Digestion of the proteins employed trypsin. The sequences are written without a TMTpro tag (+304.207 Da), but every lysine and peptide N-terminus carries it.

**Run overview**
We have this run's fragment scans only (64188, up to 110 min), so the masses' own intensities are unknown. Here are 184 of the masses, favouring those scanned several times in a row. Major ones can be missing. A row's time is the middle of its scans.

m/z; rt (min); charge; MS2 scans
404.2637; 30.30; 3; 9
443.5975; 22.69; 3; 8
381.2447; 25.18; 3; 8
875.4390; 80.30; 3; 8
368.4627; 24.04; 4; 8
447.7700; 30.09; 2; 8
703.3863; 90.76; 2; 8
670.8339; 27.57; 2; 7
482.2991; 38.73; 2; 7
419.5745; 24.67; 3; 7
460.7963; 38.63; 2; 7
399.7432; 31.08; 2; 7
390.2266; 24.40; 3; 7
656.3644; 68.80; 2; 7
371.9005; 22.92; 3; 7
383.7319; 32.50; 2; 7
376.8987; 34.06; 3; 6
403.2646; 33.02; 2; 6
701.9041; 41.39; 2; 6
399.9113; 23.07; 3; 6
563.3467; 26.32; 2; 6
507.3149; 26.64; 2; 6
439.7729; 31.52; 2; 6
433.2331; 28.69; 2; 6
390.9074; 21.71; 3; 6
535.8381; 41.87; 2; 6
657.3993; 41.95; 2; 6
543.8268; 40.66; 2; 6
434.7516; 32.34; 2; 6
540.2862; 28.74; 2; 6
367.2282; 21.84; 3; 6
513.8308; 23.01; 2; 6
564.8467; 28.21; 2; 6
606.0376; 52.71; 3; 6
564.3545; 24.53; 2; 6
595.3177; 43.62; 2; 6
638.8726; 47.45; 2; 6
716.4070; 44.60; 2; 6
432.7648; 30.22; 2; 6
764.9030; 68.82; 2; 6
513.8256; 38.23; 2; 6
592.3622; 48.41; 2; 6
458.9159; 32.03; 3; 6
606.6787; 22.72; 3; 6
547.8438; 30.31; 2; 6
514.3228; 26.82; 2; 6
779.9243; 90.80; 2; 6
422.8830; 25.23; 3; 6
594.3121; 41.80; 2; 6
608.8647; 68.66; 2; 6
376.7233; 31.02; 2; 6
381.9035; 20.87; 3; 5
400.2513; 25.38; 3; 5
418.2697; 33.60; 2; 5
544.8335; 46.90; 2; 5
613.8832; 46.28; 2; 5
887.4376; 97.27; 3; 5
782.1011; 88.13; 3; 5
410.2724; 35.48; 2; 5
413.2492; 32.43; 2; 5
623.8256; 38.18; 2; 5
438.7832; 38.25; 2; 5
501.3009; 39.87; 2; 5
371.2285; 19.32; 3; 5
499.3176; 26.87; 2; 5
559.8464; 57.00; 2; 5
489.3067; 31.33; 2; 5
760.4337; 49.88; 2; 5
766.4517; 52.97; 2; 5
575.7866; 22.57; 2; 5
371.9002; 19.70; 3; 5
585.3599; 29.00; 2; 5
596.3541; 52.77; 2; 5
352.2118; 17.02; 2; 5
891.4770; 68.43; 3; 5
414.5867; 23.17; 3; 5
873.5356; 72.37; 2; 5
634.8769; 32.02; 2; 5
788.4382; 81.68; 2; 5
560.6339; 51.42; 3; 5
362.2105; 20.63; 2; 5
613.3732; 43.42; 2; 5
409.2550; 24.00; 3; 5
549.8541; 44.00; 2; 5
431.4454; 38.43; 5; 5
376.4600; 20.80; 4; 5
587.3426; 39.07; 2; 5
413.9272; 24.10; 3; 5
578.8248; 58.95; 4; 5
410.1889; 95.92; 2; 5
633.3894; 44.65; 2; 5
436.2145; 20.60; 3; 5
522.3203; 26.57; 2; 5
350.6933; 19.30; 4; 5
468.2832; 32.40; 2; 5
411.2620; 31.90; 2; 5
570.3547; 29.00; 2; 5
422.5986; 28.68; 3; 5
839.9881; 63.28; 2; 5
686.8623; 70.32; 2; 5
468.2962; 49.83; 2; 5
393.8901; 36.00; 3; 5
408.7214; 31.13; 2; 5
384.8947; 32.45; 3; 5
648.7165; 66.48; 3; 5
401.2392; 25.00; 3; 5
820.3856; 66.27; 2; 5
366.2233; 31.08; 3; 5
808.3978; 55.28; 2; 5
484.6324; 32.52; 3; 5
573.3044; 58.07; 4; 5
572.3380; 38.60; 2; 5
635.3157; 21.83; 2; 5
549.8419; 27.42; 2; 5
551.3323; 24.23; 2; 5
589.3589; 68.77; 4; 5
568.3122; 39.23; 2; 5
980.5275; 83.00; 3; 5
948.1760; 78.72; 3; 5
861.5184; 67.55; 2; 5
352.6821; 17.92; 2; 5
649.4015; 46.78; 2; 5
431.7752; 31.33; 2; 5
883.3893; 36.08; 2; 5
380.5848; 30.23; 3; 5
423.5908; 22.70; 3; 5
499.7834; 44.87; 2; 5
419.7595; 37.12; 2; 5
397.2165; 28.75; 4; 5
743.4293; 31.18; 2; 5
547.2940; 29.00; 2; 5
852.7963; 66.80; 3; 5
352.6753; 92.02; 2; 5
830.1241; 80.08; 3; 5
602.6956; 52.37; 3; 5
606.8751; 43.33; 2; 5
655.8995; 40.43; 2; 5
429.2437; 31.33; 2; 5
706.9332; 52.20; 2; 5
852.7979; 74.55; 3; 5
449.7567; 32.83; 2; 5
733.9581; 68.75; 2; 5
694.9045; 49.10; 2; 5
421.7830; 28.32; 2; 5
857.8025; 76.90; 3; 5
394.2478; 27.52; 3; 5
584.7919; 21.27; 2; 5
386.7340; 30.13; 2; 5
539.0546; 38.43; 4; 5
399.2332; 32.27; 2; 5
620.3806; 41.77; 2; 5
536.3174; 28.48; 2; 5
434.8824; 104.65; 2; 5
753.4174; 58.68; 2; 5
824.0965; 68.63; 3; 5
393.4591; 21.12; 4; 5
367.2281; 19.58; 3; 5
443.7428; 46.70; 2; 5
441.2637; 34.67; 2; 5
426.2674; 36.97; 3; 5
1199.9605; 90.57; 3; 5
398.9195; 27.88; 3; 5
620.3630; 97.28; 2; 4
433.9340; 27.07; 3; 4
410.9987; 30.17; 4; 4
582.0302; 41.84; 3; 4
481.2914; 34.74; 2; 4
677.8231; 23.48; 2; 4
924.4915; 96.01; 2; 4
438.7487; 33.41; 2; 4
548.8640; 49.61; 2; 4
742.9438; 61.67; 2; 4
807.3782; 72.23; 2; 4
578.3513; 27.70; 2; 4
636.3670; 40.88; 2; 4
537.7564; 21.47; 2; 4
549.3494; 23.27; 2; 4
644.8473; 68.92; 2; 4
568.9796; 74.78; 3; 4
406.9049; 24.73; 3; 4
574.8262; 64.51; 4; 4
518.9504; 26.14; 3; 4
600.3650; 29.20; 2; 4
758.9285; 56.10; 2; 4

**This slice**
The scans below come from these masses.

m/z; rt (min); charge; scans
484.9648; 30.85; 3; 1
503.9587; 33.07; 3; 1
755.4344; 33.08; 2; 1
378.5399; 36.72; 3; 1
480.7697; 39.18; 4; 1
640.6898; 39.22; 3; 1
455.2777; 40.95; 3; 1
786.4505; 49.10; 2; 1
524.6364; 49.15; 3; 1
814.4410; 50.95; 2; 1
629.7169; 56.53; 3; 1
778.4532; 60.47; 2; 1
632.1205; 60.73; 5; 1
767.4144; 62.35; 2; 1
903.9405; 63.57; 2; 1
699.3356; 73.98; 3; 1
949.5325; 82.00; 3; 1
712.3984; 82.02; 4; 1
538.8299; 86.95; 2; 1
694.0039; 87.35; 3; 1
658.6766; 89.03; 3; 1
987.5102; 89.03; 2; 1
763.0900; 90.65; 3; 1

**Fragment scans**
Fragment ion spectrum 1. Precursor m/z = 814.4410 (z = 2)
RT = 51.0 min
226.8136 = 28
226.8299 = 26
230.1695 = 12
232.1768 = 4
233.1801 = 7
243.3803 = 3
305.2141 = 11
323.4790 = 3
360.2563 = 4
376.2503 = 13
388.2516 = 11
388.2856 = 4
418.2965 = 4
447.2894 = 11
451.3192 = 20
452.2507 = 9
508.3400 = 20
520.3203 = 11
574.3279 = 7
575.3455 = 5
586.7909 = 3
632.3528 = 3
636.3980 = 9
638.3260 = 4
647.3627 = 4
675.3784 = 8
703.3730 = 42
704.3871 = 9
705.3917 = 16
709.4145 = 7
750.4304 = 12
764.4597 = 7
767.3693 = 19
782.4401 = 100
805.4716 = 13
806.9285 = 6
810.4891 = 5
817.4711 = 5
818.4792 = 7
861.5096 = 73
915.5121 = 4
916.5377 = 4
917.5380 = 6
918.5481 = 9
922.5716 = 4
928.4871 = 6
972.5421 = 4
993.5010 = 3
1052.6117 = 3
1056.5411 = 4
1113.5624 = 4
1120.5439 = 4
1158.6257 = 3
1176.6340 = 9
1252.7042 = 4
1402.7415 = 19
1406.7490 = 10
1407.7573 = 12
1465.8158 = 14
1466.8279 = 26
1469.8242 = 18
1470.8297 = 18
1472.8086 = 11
Fragment annotation: 782.4401 = p-CH4SO²⁺ | 861.5096 = y6 | 703.3730 = b3-CH4SO | 451.3192 = y1 | 508.3400 = y2 | 767.3693 = b3 | 305.2141 = cleaved tag | 1176.6340 = y8 | 636.3980 = y3 | 452.2507 = b1 | 764.4597 = y5 | 574.3279 = b2-CH4SO | 928.4871 = b6-CH4SO | 972.5421 = y7-H2O | 1056.5411 = b7-CH4SO | 1113.5624 = b8-CH4SO | 1120.5439 = b7 | 638.3260 = b2 | 1158.6257 = y8-H2O
Leading candidate: M[Oxidation]WEPGAQGK [99%]

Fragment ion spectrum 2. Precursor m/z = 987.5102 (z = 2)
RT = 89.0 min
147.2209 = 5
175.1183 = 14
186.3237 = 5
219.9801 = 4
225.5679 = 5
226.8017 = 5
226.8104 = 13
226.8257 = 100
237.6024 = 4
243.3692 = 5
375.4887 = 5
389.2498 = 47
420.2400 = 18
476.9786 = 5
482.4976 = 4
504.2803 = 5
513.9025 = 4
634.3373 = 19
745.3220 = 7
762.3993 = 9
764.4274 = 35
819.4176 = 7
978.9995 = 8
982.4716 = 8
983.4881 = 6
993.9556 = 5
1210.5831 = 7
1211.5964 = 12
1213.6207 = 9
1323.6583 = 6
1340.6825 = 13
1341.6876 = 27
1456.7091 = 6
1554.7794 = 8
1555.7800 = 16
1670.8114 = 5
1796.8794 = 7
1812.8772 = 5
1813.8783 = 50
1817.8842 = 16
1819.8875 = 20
Fragment annotation: 389.2498 = y3 | 764.4274 = y6 | 634.3373 = b3 | 420.2400 = b1 | 175.1183 = y1 | 1340.6825 = y11 | 762.3993 = b4 | 1554.7794 = y13 | 982.4716 = b6 | 978.9995 = p-NH3²⁺ | 819.4176 = b5 | 1210.5831 = b8 | 1323.6583 = y11-NH3 | 504.2803 = y4
Leading candidate: DVDQGYLDFLDTLR [99%]

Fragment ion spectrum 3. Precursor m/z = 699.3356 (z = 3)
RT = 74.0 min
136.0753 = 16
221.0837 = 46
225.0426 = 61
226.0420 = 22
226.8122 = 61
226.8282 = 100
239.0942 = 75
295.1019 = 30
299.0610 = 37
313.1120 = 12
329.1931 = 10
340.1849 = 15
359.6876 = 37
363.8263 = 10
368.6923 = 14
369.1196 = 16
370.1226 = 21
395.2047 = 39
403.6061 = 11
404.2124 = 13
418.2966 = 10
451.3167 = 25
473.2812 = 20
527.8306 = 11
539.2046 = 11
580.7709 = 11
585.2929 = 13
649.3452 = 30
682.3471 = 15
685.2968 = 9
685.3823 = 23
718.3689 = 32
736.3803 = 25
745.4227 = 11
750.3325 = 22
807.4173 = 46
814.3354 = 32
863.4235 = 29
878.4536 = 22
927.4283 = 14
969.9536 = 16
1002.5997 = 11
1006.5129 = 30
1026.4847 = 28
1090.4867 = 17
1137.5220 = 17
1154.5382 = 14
Fragment annotation: 807.4173 = b5 | 718.3689 = b4-H2O | 814.3354 = y6 | 1006.5129 = b7 | 649.3452 = b3 | 863.4235 = y7-CH4SO | 1026.4847 = y8-CH4SO | 736.3803 = b4 | 878.4536 = b6 | 1090.4867 = y8 | 136.0753 = Y immonium | 927.4283 = y7 | 685.2968 = y5
Leading candidate: TQDSAAQYLEEM[Oxidation]FSR [99%]

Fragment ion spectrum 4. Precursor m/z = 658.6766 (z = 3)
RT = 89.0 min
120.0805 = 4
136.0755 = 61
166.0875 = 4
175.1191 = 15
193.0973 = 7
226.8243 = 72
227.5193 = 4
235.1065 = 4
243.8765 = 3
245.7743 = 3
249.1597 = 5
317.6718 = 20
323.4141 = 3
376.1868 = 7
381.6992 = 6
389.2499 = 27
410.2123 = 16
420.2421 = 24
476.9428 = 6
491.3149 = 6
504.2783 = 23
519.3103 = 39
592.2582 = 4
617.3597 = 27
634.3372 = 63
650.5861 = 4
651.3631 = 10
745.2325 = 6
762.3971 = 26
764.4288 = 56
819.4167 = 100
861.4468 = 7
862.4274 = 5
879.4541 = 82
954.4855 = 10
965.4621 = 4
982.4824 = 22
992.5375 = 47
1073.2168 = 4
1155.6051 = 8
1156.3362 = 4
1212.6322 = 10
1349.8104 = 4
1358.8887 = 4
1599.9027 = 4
The same neutral mass as scan 2, in a different charge state and at about the same time. Recurring here: that scan's b3, b4, b5, b6, y1, y3, y4 and y6.
Fragment annotation: 819.4167 = b5 | 879.4541 = y7 | 634.3372 = b3 | 136.0755 = Y immonium | 764.4288 = y6 | 992.5375 = y8 | 519.3103 = b2 | 617.3597 = y5 | 389.2499 = y3 | 762.3971 = b4 | 420.2421 = b1 | 504.2783 = y4 | 982.4824 = b6 | 175.1191 = y1 | 954.4855 = a6 | 1212.6322 = y10 | 1155.6051 = y9 | 376.1868 = int. LDF | 861.4468 = y7-H2O | 491.3149 = a2 | 862.4274 = y7-NH3 | 965.4621 = b6-NH3 | 120.0805 = F immonium
Leading candidate: DVDQGYLDFLDTLR [99%]

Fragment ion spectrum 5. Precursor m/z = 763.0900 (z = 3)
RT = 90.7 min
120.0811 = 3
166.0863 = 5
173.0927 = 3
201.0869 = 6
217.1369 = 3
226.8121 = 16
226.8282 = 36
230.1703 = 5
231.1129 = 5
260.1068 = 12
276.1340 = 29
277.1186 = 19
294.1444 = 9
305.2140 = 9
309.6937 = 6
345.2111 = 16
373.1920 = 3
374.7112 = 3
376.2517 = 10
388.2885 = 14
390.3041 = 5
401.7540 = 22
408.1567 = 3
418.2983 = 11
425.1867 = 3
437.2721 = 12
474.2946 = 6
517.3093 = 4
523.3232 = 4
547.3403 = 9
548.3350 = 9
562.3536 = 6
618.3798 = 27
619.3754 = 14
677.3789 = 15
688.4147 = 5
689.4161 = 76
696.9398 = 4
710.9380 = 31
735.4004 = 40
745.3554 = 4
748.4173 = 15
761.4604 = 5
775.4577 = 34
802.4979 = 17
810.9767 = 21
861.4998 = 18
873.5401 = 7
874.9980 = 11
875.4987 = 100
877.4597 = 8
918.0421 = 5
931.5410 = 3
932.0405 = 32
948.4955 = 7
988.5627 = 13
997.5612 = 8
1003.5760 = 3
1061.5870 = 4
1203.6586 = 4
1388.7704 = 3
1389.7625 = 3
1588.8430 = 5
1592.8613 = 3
Fragment annotation: 875.4987 = b11²⁺ | 689.4161 = b4 | 775.4577 = b9²⁺ | 932.0405 = b12²⁺ | 710.9380 = b8²⁺ | 276.1340 = y2-H2O | 618.3798 = b3 | 810.9767 = b10²⁺ | 277.1186 = y2-NH3 | 802.4979 = b5 | 677.3789 = int. DKE | 748.4173 = int. ADKE | 619.3754 = int. ADK | 988.5627 = b7 | 260.1068 = int. MQ | 418.2983 = b1 | 548.3350 = int. DK | 305.2140 = cleaved tag | 547.3403 = b2 | 294.1444 = y2 | 997.5612 = b13²⁺ | 873.5401 = b6 | 562.3536 = int. KE | 201.0869 = int. EA | 390.3041 = a1 | 166.0863 = y1 | 1061.5870 = b14²⁺ | 425.1867 = y3 | 408.1567 = y3-NH3 | 120.0811 = F immonium | 173.0927 = int. EA-CO | 373.1920 = int. LMQ
Leading candidate: IEAALADKEAELMQF [99%]

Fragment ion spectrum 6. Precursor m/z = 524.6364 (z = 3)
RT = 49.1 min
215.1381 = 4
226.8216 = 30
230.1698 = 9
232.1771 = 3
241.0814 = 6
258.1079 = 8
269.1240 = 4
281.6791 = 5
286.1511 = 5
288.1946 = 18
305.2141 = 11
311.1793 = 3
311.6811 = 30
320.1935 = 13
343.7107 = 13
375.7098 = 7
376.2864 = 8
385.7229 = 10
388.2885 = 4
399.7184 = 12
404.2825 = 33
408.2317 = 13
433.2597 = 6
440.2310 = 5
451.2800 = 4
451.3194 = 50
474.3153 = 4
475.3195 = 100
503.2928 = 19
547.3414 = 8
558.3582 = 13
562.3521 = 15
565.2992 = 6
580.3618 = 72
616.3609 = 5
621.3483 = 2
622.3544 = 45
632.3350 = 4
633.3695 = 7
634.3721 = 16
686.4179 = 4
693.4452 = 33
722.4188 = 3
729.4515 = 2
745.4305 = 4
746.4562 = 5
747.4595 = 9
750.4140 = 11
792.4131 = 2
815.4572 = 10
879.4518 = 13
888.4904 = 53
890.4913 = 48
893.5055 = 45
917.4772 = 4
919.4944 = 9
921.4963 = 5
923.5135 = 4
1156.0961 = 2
Fragment annotation: 475.3195 = b2 | 580.3618 = y2 | 451.3194 = y1 | 622.3544 = b3 | 693.4452 = y3 | 404.2825 = b1 | 562.3521 = y2-H2O | 558.3582 = b3-CH4SO | 879.4518 = b5 | 305.2141 = cleaved tag | 750.4140 = b4 | 815.4572 = b5-CH4SO | 376.2864 = a1 | 258.1079 = int. QE | 281.6791 = y2-H2O²⁺ | 686.4179 = b4-CH4SO | 722.4188 = a4
Leading candidate: VAM[Oxidation]QEIEK [99%]

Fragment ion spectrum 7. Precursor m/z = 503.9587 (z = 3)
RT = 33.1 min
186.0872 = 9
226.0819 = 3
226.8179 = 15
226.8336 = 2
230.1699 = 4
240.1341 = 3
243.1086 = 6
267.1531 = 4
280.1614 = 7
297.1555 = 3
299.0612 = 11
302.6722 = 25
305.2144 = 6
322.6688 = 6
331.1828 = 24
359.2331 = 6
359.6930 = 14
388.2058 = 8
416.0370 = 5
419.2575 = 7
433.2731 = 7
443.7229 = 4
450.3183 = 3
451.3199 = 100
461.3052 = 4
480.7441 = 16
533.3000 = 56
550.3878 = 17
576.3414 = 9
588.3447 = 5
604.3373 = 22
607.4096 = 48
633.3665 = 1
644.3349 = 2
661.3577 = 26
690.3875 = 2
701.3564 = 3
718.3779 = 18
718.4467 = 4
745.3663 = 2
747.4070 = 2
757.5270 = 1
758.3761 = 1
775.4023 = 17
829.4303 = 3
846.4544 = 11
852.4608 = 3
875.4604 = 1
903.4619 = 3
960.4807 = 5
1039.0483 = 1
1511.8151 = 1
Fragment annotation: 451.3199 = y1 | 533.3000 = b3 | 607.4096 = y3 | 661.3577 = b5 | 604.3373 = b4 | 718.3779 = b6 | 775.4023 = b7 | 550.3878 = y2 | 186.0872 = int. NA | 576.3414 = a4 | 419.2575 = b2 | 243.1086 = int. GNA | 305.2144 = cleaved tag | 960.4807 = b9 | 718.4467 = y4-NH3 | 903.4619 = b8 | 701.3564 = b6-NH3 | 690.3875 = a6 | 747.4070 = a7 | 644.3349 = b5-NH3 | 633.3665 = a5 | 875.4604 = a8 | 758.3761 = b7-NH3
Leading candidate: GGNAGGGQGVK [99%]

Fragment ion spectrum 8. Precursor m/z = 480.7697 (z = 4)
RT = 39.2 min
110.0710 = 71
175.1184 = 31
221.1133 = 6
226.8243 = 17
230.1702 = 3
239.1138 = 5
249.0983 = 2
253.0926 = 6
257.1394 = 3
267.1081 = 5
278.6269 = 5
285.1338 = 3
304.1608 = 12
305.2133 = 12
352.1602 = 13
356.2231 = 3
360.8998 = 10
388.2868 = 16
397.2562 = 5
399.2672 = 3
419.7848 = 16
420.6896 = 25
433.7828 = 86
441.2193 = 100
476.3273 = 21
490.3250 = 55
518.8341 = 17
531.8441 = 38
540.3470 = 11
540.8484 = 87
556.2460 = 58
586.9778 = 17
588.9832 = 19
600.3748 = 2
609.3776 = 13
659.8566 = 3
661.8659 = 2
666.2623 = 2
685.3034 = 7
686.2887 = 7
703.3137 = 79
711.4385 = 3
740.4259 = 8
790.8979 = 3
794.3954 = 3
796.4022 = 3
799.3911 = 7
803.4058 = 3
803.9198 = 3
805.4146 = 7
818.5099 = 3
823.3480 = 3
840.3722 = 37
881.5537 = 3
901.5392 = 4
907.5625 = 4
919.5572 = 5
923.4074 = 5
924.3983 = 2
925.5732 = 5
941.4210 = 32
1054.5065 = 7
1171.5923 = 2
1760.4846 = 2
Fragment annotation: 441.2193 = y3 | 540.8484 = b4²⁺ | 433.7828 = b2²⁺ | 703.3137 = y5 | 110.0710 = H immonium | 556.2460 = y4 | 490.3250 = b3²⁺ | 531.8441 = b4-H2O²⁺ | 840.3722 = y6 | 941.4210 = y7 | 175.1184 = y1 | 420.6896 = y6²⁺ | 609.3776 = b5²⁺ | 352.1602 = y5²⁺ | 305.2133 = cleaved tag | 304.1608 = y2 | 740.4259 = b7²⁺ | 686.2887 = y5-NH3 | 1054.5065 = y8 | 685.3034 = y5-H2O | 221.1133 = y3²⁺ | 253.0926 = int. DH | 267.1081 = int. HE | 923.4074 = y7-H2O | 239.1138 = int. TH | 278.6269 = y4²⁺ | 257.1394 = int. HF-CO | 823.3480 = y6-NH3 | 285.1338 = int. HF | 924.3983 = y7-NH3 | 249.0983 = int. HE-H2O | 600.3748 = b5-H2O²⁺
Leading candidate: EKITHFDHER [99%]

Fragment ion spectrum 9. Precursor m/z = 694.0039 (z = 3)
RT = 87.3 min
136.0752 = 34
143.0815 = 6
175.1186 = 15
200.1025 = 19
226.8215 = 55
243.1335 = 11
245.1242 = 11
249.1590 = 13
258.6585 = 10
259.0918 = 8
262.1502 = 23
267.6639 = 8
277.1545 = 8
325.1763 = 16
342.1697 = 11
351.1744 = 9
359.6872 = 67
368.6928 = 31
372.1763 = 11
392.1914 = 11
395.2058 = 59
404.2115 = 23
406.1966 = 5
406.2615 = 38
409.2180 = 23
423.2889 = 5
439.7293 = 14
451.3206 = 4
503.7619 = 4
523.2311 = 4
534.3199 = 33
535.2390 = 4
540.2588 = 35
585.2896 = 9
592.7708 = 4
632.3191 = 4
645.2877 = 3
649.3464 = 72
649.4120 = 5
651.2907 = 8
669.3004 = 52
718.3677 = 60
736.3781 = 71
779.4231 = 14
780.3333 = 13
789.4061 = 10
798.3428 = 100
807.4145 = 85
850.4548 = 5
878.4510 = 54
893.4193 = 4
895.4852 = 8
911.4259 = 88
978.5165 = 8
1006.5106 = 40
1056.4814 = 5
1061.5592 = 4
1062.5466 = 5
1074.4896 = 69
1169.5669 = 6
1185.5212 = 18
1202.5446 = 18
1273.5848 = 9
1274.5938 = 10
Compared with scan 3, this peptide measures about 16.00 Da lighter. The peaks in common include that scan's b3, b4, b5, b6 and b7. Moved by the same mass: that scan's y5 to 669.3004, y6 to 798.3428, y7 to 911.4259, y8 to 1074.4896.
Fragment annotation: 798.3428 = y6 | 911.4259 = y7 | 807.4145 = b5 | 649.3464 = b3 | 736.3781 = b4 | 1074.4896 = y8 | 718.3677 = b4-H2O | 878.4510 = b6 | 669.3004 = y5 | 1006.5106 = b7 | 406.2615 = b1 | 540.2588 = y4 | 136.0752 = Y immonium | 534.3199 = b2 | 409.2180 = y3 | 262.1502 = y2 | 200.1025 = int. AQ | 1185.5212 = y9-NH3 | 1202.5446 = y9 | 175.1186 = y1 | 779.4231 = a5 | 780.3333 = y6-H2O | 249.1590 = int. YL-CO | 243.1335 = int. LE | 245.1242 = y2-NH3 | 392.1914 = y3-NH3 | 372.1763 = int. LEE | 789.4061 = b5-H2O | 1274.5938 = y10 isotope | 1273.5848 = y10 | 651.2907 = y5-H2O | 277.1545 = int. YL | 978.5165 = a7 | 259.0918 = int. EE | 143.0815 = int. AA | 1169.5669 = b8 | 1056.4814 = y8-H2O | 850.4548 = a6 | 406.1966 = int. YLE | 523.2311 = y4-NH3 | 893.4193 = y7-H2O | 592.7708 = y9-H2O²⁺ | 632.3191 = b3-NH3 | 535.2390 = int. YLEE
Leading candidate: TQDSAAQYLEEMFSR [99%]

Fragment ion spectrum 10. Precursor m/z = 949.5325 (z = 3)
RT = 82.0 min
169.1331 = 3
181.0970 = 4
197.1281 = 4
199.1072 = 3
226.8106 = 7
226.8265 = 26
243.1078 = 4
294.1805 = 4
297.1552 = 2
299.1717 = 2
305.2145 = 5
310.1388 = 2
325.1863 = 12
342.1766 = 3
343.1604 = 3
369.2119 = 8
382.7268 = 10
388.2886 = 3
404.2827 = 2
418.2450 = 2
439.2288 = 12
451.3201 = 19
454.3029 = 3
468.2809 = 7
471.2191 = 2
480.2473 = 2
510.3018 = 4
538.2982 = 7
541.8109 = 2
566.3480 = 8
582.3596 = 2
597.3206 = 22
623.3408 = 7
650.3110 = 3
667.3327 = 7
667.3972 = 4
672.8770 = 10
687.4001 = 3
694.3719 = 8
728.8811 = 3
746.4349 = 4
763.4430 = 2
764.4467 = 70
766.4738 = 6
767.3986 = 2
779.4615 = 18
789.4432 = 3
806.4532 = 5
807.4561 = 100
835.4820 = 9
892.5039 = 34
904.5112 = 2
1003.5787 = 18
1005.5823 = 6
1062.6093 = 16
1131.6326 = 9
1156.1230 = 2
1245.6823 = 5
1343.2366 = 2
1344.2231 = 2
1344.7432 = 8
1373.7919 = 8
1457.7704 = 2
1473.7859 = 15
Fragment annotation: 807.4561 = b4 | 764.4467 = y4 | 892.5039 = y6 | 597.3206 = b2 | 451.3201 = y1 | 1003.5787 = b6 | 779.4615 = a4 | 1062.6093 = y8 | 1473.7859 = b10 | 325.1863 = int. PVQ | 439.2288 = int. PVQN | 382.7268 = y4²⁺ | 835.4820 = y5 | 1131.6326 = b7 | 1344.7432 = b9 | 1373.7919 = y11 | 694.3719 = b3 | 369.2119 = int. PTLG | 566.3480 = y2 | 538.2982 = int. PVQNV | 468.2809 = b1 | 1005.5823 = y7 | 1245.6823 = b8 | 305.2145 = cleaved tag | 243.1078 = int. QN | 181.0970 = int. PT-H2O | 746.4349 = y4-H2O | 197.1281 = int. PV | 667.3972 = y3 | 169.1331 = int. PV-CO | 199.1072 = int. PT | 687.4001 = y11²⁺ | 343.1604 = int. NVE | 342.1766 = int. VQN | 789.4432 = b4-H2O | 471.2191 = int. QNVE | 418.2450 = y5²⁺ | 904.5112 = b5 | 299.1717 = int. GIGA
Leading candidate: YEPIPVQNVEPTLGIGAPTDK [99%]

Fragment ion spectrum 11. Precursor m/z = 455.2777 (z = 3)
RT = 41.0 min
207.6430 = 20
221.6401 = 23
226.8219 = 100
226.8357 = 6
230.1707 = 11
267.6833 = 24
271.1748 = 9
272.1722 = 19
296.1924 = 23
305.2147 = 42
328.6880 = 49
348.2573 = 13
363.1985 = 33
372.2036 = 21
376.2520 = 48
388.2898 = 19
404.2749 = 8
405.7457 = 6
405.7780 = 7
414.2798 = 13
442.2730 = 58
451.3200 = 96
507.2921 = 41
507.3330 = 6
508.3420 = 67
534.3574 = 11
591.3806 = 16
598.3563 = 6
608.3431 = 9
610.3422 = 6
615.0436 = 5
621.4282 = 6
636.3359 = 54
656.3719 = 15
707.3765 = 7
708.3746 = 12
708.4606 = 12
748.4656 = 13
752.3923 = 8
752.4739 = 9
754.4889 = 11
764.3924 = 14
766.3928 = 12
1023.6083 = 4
Fragment annotation: 451.3200 = y1 | 508.3420 = y2 | 442.2730 = b1 | 328.6880 = b3²⁺ | 305.2147 = cleaved tag | 363.1985 = b4-H2O²⁺ | 221.6401 = b1²⁺ | 372.2036 = b4²⁺ | 656.3719 = b3 | 414.2798 = a1 | 708.4606 = y4 | 271.1748 = b2²⁺ | 621.4282 = y3
Leading candidate: HVDSIGK [50%]; or HVDSLGK [50%]
I/L variants: identical fragment masses.

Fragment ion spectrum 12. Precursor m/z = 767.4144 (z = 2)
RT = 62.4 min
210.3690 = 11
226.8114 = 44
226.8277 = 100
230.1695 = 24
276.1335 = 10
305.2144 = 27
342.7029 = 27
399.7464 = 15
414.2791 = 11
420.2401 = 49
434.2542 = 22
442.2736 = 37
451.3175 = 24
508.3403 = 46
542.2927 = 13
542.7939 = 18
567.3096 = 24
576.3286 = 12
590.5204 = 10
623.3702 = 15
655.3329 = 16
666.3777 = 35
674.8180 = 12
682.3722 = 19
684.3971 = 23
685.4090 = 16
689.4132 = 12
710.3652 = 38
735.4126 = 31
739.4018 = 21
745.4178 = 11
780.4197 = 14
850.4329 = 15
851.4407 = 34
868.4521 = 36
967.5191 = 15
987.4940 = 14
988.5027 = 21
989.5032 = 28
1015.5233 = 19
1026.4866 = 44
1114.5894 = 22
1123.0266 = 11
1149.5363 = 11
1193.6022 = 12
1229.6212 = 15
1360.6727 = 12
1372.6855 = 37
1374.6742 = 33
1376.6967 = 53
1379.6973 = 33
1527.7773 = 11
Fragment annotation: 420.2401 = b1 | 508.3403 = y2 | 1026.4866 = b6 | 868.4521 = y5 | 666.3777 = b3 | 305.2144 = cleaved tag | 567.3096 = b2 | 451.3175 = y1 | 1114.5894 = y7 | 623.3702 = y3 | 967.5191 = y6 | 850.4329 = y5-H2O | 780.4197 = b4
Leading candidate: DFVNMDGK [99%]

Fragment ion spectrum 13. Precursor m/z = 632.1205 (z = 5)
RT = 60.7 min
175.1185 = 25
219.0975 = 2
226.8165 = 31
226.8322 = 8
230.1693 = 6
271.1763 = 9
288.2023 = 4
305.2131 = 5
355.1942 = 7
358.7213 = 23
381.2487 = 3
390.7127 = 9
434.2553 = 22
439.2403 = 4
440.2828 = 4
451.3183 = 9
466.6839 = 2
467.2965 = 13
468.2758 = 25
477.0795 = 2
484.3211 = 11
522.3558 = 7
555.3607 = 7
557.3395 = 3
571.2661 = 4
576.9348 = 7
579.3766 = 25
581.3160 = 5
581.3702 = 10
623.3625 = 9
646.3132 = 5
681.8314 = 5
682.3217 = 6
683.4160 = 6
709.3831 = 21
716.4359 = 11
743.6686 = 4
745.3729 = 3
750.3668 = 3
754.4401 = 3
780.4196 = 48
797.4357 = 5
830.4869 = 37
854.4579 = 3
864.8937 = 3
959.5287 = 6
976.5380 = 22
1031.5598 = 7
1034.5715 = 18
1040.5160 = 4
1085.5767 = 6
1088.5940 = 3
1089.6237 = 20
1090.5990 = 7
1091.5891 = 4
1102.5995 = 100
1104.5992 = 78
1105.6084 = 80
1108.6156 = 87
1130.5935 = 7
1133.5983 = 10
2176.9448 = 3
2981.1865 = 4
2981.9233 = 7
Fragment annotation: 579.3766 = y3 | 468.2758 = b1 | 358.7213 = y4²⁺ | 716.4359 = y4 | 451.3183 = y1 | 576.9348 = b13³⁺ | 522.3558 = y2 | 305.2131 = cleaved tag | 646.3132 = b9²⁺ | 681.8314 = b10²⁺ | 797.4357 = b4 | 743.6686 = b17³⁺ | 440.2828 = a1 | 1040.5160 = b7 | 854.4579 = b5 | 750.3668 = b11²⁺ | 864.8937 = b13²⁺ | 557.3395 = y8²⁺
Leading candidate: YITDGADHNAHNDWEANLVHGAK [99%]

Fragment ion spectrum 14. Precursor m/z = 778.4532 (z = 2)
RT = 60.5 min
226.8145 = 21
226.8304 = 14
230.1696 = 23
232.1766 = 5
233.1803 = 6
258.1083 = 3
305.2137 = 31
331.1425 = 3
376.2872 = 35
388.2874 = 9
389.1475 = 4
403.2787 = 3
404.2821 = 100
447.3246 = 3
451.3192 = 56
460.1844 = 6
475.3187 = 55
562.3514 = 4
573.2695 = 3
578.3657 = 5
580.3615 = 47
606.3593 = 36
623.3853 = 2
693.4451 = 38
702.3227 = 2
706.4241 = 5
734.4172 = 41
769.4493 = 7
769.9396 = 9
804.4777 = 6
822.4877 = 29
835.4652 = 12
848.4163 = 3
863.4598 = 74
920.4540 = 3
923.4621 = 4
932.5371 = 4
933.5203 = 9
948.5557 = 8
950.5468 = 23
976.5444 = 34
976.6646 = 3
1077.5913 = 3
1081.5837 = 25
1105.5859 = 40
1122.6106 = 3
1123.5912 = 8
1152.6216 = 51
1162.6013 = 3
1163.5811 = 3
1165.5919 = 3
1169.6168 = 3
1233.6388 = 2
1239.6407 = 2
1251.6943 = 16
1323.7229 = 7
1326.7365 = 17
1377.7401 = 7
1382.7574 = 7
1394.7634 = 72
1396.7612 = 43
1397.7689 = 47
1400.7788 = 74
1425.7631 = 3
Relative to scan 6, the neutral mass is about 16.00 Da lighter. Recurring here: that scan's b1, b2, y1, y2 and y3. Moved by the same mass: scan 6's b3 to 606.3593, b4 to 734.4172, b5 to 863.4598.
Fragment annotation: 404.2821 = b1 | 863.4598 = b5 | 451.3192 = y1 | 475.3187 = b2 | 1152.6216 = y7 | 580.3615 = y2 | 734.4172 = b4 | 1105.5859 = b7 | 693.4451 = y3 | 606.3593 = b3 | 376.2872 = a1 | 976.5444 = b6 | 305.2137 = cleaved tag | 822.4877 = y4 | 1081.5837 = y6 | 950.5468 = y5 | 835.4652 = a5 | 933.5203 = y5-NH3 | 769.9396 = p-NH3²⁺ | 769.4493 = p-H2O²⁺ | 460.1844 = int. AMQE | 804.4777 = y4-H2O | 578.3657 = a3 | 706.4241 = a4 | 562.3514 = y2-H2O | 932.5371 = y5-H2O | 389.1475 = int. MQE | 331.1425 = int. AMQ | 447.3246 = a2 | 1077.5913 = a7 | 258.1083 = int. QE
Leading candidate: VAMQEIEK [99%]

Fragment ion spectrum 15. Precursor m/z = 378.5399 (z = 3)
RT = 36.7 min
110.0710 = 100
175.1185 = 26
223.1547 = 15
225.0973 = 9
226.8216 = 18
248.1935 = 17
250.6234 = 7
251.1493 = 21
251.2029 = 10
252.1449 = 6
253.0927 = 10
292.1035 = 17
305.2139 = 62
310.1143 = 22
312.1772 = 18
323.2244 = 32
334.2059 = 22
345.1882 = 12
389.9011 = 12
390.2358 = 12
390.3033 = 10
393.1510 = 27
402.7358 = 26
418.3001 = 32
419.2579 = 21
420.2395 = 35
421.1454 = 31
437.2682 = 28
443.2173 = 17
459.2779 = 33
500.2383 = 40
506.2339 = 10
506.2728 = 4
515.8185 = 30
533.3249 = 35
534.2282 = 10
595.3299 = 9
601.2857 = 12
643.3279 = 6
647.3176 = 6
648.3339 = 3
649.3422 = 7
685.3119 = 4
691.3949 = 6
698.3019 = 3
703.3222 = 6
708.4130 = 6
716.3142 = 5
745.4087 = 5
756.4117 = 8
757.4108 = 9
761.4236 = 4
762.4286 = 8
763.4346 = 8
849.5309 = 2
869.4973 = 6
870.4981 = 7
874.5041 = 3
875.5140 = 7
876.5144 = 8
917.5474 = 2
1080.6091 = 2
Fragment annotation: 110.0710 = H immonium | 305.2139 = cleaved tag | 500.2383 = y4 | 533.3249 = b2 | 418.3001 = b1 | 175.1185 = y1 | 312.1772 = y2 | 443.2173 = y3 | 601.2857 = y5 | 390.3033 = a1 | 250.6234 = y4²⁺ | 691.3949 = b4 | 716.3142 = y6 | 698.3019 = y6-H2O
Leading candidate: LDTGMHR [99%]

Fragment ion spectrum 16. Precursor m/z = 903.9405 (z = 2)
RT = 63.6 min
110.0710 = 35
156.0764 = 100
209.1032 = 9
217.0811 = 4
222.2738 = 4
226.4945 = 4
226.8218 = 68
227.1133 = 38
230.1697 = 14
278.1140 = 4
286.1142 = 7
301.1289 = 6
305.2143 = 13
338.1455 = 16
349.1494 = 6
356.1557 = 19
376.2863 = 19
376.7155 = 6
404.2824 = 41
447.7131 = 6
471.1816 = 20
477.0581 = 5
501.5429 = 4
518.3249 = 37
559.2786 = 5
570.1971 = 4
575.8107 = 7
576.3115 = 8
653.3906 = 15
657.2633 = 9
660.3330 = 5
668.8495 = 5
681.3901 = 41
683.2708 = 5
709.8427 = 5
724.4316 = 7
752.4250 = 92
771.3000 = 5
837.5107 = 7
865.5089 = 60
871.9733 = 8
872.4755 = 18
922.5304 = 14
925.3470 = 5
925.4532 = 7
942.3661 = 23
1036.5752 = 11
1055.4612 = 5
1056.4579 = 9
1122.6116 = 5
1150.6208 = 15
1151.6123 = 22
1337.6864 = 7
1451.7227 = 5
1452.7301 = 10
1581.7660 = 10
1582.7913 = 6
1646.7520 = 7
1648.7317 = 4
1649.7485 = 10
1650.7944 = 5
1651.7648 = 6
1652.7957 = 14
Fragment annotation: 156.0764 = y1 | 752.4250 = b4 | 865.5089 = b5 | 681.3901 = b3 | 404.2824 = b1 | 227.1133 = y2 | 518.3249 = b2 | 110.0710 = H immonium | 942.3661 = y8 | 471.1816 = y4 | 356.1557 = y3 | 376.2863 = a1 | 338.1455 = y3-H2O | 653.3906 = a3 | 1150.6208 = b8 | 922.5304 = b6 | 305.2143 = cleaved tag | 1036.5752 = b7 | 209.1032 = y2-H2O | 657.2633 = y5 | 286.1142 = int. GNN | 837.5107 = a5 | 724.4316 = a4 | 301.1289 = int. NW | 349.1494 = int. NYA | 925.3470 = y8-NH3 | 771.3000 = y6 | 1055.4612 = y9 | 1451.7227 = b10 | 278.1140 = int. NY
Leading candidate: VNYAIGNNWDEAH [99%]

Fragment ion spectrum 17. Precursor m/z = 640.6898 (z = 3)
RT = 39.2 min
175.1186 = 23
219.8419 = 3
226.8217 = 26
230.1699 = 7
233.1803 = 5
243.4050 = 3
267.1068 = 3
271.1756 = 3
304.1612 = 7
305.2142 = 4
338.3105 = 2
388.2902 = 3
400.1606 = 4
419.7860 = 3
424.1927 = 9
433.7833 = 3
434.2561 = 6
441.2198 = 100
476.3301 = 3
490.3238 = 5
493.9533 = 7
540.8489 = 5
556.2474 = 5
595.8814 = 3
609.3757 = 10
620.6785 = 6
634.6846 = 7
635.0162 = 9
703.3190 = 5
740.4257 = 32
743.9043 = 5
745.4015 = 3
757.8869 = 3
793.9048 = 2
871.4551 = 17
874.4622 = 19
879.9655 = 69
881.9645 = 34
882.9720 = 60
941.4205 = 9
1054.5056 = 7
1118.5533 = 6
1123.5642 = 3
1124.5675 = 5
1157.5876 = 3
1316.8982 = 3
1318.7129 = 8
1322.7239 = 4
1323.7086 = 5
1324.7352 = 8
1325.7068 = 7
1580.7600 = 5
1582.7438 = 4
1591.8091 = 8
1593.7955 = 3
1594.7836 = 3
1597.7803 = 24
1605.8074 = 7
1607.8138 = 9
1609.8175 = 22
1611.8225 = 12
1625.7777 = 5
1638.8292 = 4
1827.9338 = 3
The same neutral mass as scan 8, in a different charge state and at about the same time. Shared peaks include that scan's b7²⁺, y1, y2, y3, y4, y5, y7 and y8.
Fragment annotation: 441.2198 = y3 | 740.4257 = b7²⁺ | 175.1186 = y1 | 609.3757 = b5²⁺ | 635.0162 = p-NH3³⁺ | 424.1927 = y3-NH3 | 941.4205 = y7 | 1054.5056 = y8 | 634.6846 = p-H2O³⁺ | 304.1612 = y2 | 434.2561 = b1 | 540.8489 = b4²⁺ | 556.2474 = y4 | 490.3238 = b3²⁺ | 703.3190 = y5 | 743.9043 = y9²⁺ | 305.2142 = cleaved tag | 400.1606 = int. HFD | 433.7833 = b2²⁺
Leading candidate: EKITHFDHER [99%]

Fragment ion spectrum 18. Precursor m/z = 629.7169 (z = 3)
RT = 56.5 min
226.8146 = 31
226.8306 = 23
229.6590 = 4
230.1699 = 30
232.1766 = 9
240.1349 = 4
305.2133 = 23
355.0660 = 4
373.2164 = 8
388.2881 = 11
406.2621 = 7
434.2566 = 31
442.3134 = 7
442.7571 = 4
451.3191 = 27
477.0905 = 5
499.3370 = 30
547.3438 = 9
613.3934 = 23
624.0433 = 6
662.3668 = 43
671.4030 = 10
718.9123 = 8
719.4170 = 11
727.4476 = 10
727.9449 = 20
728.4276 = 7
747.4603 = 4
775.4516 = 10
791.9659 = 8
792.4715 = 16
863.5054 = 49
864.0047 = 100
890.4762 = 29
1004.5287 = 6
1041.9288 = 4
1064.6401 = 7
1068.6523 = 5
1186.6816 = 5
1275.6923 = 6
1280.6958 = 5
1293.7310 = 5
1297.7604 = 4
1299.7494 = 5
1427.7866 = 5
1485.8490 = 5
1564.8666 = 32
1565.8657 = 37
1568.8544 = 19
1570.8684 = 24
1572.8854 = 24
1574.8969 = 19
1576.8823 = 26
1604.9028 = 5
Fragment annotation: 662.3668 = b3 | 434.2566 = b1 | 499.3370 = y3²⁺ | 890.4762 = b5 | 451.3191 = y1 | 613.3934 = y5²⁺ | 305.2133 = cleaved tag | 719.4170 = b7²⁺ isotope | 727.4476 = y7²⁺ | 775.4516 = b4 | 547.3438 = b2 | 718.9123 = b7²⁺ | 442.3134 = y2²⁺ | 406.2621 = a1 | 624.0433 = p-NH3³⁺ | 1004.5287 = b6 | 747.4603 = a4
Leading candidate: ELDLDNKK [99%]

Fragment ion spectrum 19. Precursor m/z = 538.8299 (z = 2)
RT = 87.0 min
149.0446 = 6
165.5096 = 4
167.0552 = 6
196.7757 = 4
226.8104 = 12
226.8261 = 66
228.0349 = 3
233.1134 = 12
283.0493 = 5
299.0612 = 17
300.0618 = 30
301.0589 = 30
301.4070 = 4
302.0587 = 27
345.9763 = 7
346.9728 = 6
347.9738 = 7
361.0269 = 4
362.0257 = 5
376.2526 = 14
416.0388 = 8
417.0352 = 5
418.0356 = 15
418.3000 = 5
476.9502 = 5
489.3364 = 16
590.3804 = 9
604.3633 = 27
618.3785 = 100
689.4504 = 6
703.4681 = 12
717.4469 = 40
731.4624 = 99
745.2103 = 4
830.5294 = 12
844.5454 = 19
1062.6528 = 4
Fragment annotation: 618.3785 = b3 | 731.4624 = b4 | 844.5454 = b5 | 489.3364 = b2 | 376.2526 = b1 | 233.1134 = y2 | 703.4681 = a4 | 590.3804 = a3
Leading candidate: AIELIVD [35%]; or ALELLVD [15%]
I/L variants: identical fragment masses.

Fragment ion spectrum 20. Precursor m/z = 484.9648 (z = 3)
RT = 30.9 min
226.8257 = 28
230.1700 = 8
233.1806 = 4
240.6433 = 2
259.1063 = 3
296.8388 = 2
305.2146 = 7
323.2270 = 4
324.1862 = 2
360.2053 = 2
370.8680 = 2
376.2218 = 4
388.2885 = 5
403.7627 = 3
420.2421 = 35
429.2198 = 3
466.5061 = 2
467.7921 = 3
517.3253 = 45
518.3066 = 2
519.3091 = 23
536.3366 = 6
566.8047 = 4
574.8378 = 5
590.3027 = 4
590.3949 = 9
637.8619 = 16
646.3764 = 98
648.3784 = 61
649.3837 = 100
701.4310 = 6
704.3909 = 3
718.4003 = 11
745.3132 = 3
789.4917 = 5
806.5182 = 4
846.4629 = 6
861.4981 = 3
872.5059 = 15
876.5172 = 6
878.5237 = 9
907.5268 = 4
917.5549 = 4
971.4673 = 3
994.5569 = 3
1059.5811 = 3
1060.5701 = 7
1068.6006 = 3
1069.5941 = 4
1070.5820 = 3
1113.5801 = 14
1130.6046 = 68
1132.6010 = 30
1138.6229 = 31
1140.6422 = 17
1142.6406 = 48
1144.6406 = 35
Fragment annotation: 517.3253 = y6²⁺ | 420.2421 = b1 | 519.3091 = b2 | 718.4003 = b4 | 590.3949 = y2-NH3 | 305.2146 = cleaved tag | 846.4629 = b5 | 789.4917 = y4-NH3 | 917.5549 = y5-NH3 | 806.5182 = y4 | 467.7921 = y5²⁺ | 403.7627 = y4²⁺
Leading candidate: DVQAQKR [99%]

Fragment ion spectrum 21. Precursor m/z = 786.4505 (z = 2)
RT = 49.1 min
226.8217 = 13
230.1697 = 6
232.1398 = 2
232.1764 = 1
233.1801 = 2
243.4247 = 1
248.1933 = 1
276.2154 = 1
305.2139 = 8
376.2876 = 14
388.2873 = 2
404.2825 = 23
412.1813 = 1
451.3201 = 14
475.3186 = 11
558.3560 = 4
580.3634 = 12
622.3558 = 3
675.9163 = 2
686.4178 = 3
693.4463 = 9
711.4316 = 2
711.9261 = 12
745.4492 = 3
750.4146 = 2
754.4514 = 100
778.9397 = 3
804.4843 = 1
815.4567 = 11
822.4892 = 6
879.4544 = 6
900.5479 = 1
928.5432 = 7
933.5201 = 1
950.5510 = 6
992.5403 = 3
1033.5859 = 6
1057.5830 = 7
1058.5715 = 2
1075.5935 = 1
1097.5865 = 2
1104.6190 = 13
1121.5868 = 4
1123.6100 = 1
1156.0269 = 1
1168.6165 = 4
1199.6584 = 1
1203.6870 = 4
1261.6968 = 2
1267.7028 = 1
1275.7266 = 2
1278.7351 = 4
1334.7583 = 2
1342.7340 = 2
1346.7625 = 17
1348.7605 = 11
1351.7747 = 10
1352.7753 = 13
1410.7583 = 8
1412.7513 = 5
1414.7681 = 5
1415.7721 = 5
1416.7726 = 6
Same neutral mass as scan 6, in a different charge state and at about the same time. Recurring here: scan 6's b1, b2, b3, b4, b5, y1, y2 and y3.
Fragment annotation: 754.4514 = p-CH4SO²⁺ | 404.2825 = b1 | 451.3201 = y1 | 376.2876 = a1 | 1104.6190 = y7-CH4SO | 580.3634 = y2 | 475.3186 = b2 | 815.4567 = b5-CH4SO | 693.4463 = y3 | 305.2139 = cleaved tag | 1057.5830 = b7-CH4SO | 928.5432 = b6-CH4SO | 879.4544 = b5 | 1033.5859 = y6-CH4SO | 822.4892 = y4 | 950.5510 = y5 | 1121.5868 = b7 | 1168.6165 = y7 | 558.3560 = b3-CH4SO | 622.3558 = b3 | 686.4178 = b4-CH4SO | 992.5403 = b6 | 750.4146 = b4 | 1097.5865 = y6 | 933.5201 = y5-NH3 | 804.4843 = y4-H2O
Leading candidate: VAM[Oxidation]QEIEK [99%]

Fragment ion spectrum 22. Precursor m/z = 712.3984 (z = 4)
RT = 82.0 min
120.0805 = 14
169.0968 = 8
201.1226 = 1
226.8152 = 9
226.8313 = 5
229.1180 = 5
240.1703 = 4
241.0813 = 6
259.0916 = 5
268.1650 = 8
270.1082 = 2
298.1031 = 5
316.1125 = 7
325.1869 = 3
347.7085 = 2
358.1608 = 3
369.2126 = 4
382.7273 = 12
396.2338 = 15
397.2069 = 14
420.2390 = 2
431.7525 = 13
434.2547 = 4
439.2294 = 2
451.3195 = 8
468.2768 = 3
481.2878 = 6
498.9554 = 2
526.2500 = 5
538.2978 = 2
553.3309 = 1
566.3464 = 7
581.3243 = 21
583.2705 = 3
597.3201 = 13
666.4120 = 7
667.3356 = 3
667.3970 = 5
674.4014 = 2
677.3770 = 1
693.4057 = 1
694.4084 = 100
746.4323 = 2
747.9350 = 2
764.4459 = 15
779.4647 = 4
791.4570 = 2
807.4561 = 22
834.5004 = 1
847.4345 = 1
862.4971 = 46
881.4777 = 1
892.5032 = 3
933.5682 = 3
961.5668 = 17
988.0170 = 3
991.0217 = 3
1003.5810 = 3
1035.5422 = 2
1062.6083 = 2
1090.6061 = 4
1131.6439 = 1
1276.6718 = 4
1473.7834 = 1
Same neutral mass as scan 10, in a different charge state and at about the same time. Recurring here: that scan's b10, y1, y2, y3, y4, y4²⁺, y6 and y8.
Fragment annotation: 807.4561 = b4 | 764.4459 = y4 | 597.3201 = b2 | 382.7273 = y4²⁺ | 451.3195 = y1 | 566.3464 = y2 | 667.3970 = y3 | 779.4647 = a4 | 369.2126 = int. PTLG | 468.2768 = b1 | 325.1869 = int. PVQ | 892.5032 = y6 | 667.3356 = int. PVQNVE | 1003.5810 = b6 | 439.2294 = int. PVQN | 1062.6083 = y8 | 746.4323 = y4-H2O | 538.2978 = int. PVQNV | 1131.6439 = b7 | 1473.7834 = b10
Leading candidate: YEPIPVQNVEPTLGIGAPTDK [99%]

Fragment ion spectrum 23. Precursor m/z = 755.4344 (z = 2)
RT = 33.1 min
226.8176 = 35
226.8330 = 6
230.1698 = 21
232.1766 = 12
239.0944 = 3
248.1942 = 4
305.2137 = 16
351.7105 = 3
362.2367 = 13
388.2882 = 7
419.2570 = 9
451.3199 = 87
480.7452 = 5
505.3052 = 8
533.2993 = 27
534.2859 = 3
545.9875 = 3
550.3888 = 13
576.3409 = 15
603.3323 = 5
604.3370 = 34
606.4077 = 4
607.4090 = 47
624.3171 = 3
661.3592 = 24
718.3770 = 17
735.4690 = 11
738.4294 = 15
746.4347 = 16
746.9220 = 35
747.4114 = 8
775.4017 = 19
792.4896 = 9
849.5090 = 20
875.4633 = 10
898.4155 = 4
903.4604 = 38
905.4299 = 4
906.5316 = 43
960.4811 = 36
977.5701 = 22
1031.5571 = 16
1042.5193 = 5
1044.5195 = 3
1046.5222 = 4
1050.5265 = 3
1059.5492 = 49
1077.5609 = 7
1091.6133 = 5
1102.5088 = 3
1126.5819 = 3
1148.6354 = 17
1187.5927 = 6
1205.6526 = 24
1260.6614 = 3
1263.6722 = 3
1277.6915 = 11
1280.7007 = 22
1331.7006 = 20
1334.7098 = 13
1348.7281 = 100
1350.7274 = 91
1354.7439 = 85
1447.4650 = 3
Same neutral mass as scan 7, at another charge and at about the same time. Recurring here: scan 7's b5, b6, b7, b8, b9, y1, y2 and y3.
Fragment annotation: 451.3199 = y1 | 1059.5492 = b10 | 607.4090 = y3 | 906.5316 = y7 | 903.4604 = b8 | 960.4811 = b9 | 746.9220 = p-NH3²⁺ | 604.3370 = b4 | 533.2993 = b3 | 661.3592 = b5 | 977.5701 = y8 | 849.5090 = y6 | 775.4017 = b7 | 718.3770 = b6 | 1148.6354 = y10 | 1031.5571 = a10 | 746.4347 = p-H2O²⁺ | 305.2137 = cleaved tag | 576.3409 = a4 | 362.2367 = b1 | 550.3888 = y2 | 735.4690 = y4 | 875.4633 = a8 | 419.2570 = b2 | 792.4896 = y5 | 505.3052 = a3 | 747.4114 = a7 | 1091.6133 = y9 | 1042.5193 = b10-NH3
Leading candidate: GGNAGGGQGVK [99%]

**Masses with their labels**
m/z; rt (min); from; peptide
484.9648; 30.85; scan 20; DVQAQKR
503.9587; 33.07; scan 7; GGNAGGGQGVK
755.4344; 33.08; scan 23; GGNAGGGQGVK
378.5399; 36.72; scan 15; LDTGMHR
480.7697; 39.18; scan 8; EKITHFDHER
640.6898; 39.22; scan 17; EKITHFDHER
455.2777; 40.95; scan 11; HVDSIGK (I or L uncertain)
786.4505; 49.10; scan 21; VAM[Oxidation]QEIEK
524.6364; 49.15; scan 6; VAM[Oxidation]QEIEK
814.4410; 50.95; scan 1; M[Oxidation]WEPGAQGK
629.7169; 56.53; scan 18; ELDLDNKK
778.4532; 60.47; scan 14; VAMQEIEK
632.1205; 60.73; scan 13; YITDGADHNAHNDWEANLVHGAK
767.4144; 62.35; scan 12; DFVNMDGK
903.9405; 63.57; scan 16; VNYAIGNNWDEAH
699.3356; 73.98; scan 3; TQDSAAQYLEEM[Oxidation]FSR
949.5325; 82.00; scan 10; YEPIPVQNVEPTLGIGAPTDK
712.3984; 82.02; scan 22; YEPIPVQNVEPTLGIGAPTDK
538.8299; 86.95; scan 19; AIELIVD (only a guess)
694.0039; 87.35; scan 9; TQDSAAQYLEEMFSR
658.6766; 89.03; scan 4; DVDQGYLDFLDTLR
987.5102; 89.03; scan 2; DVDQGYLDFLDTLR
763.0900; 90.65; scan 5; IEAALADKEAELMQF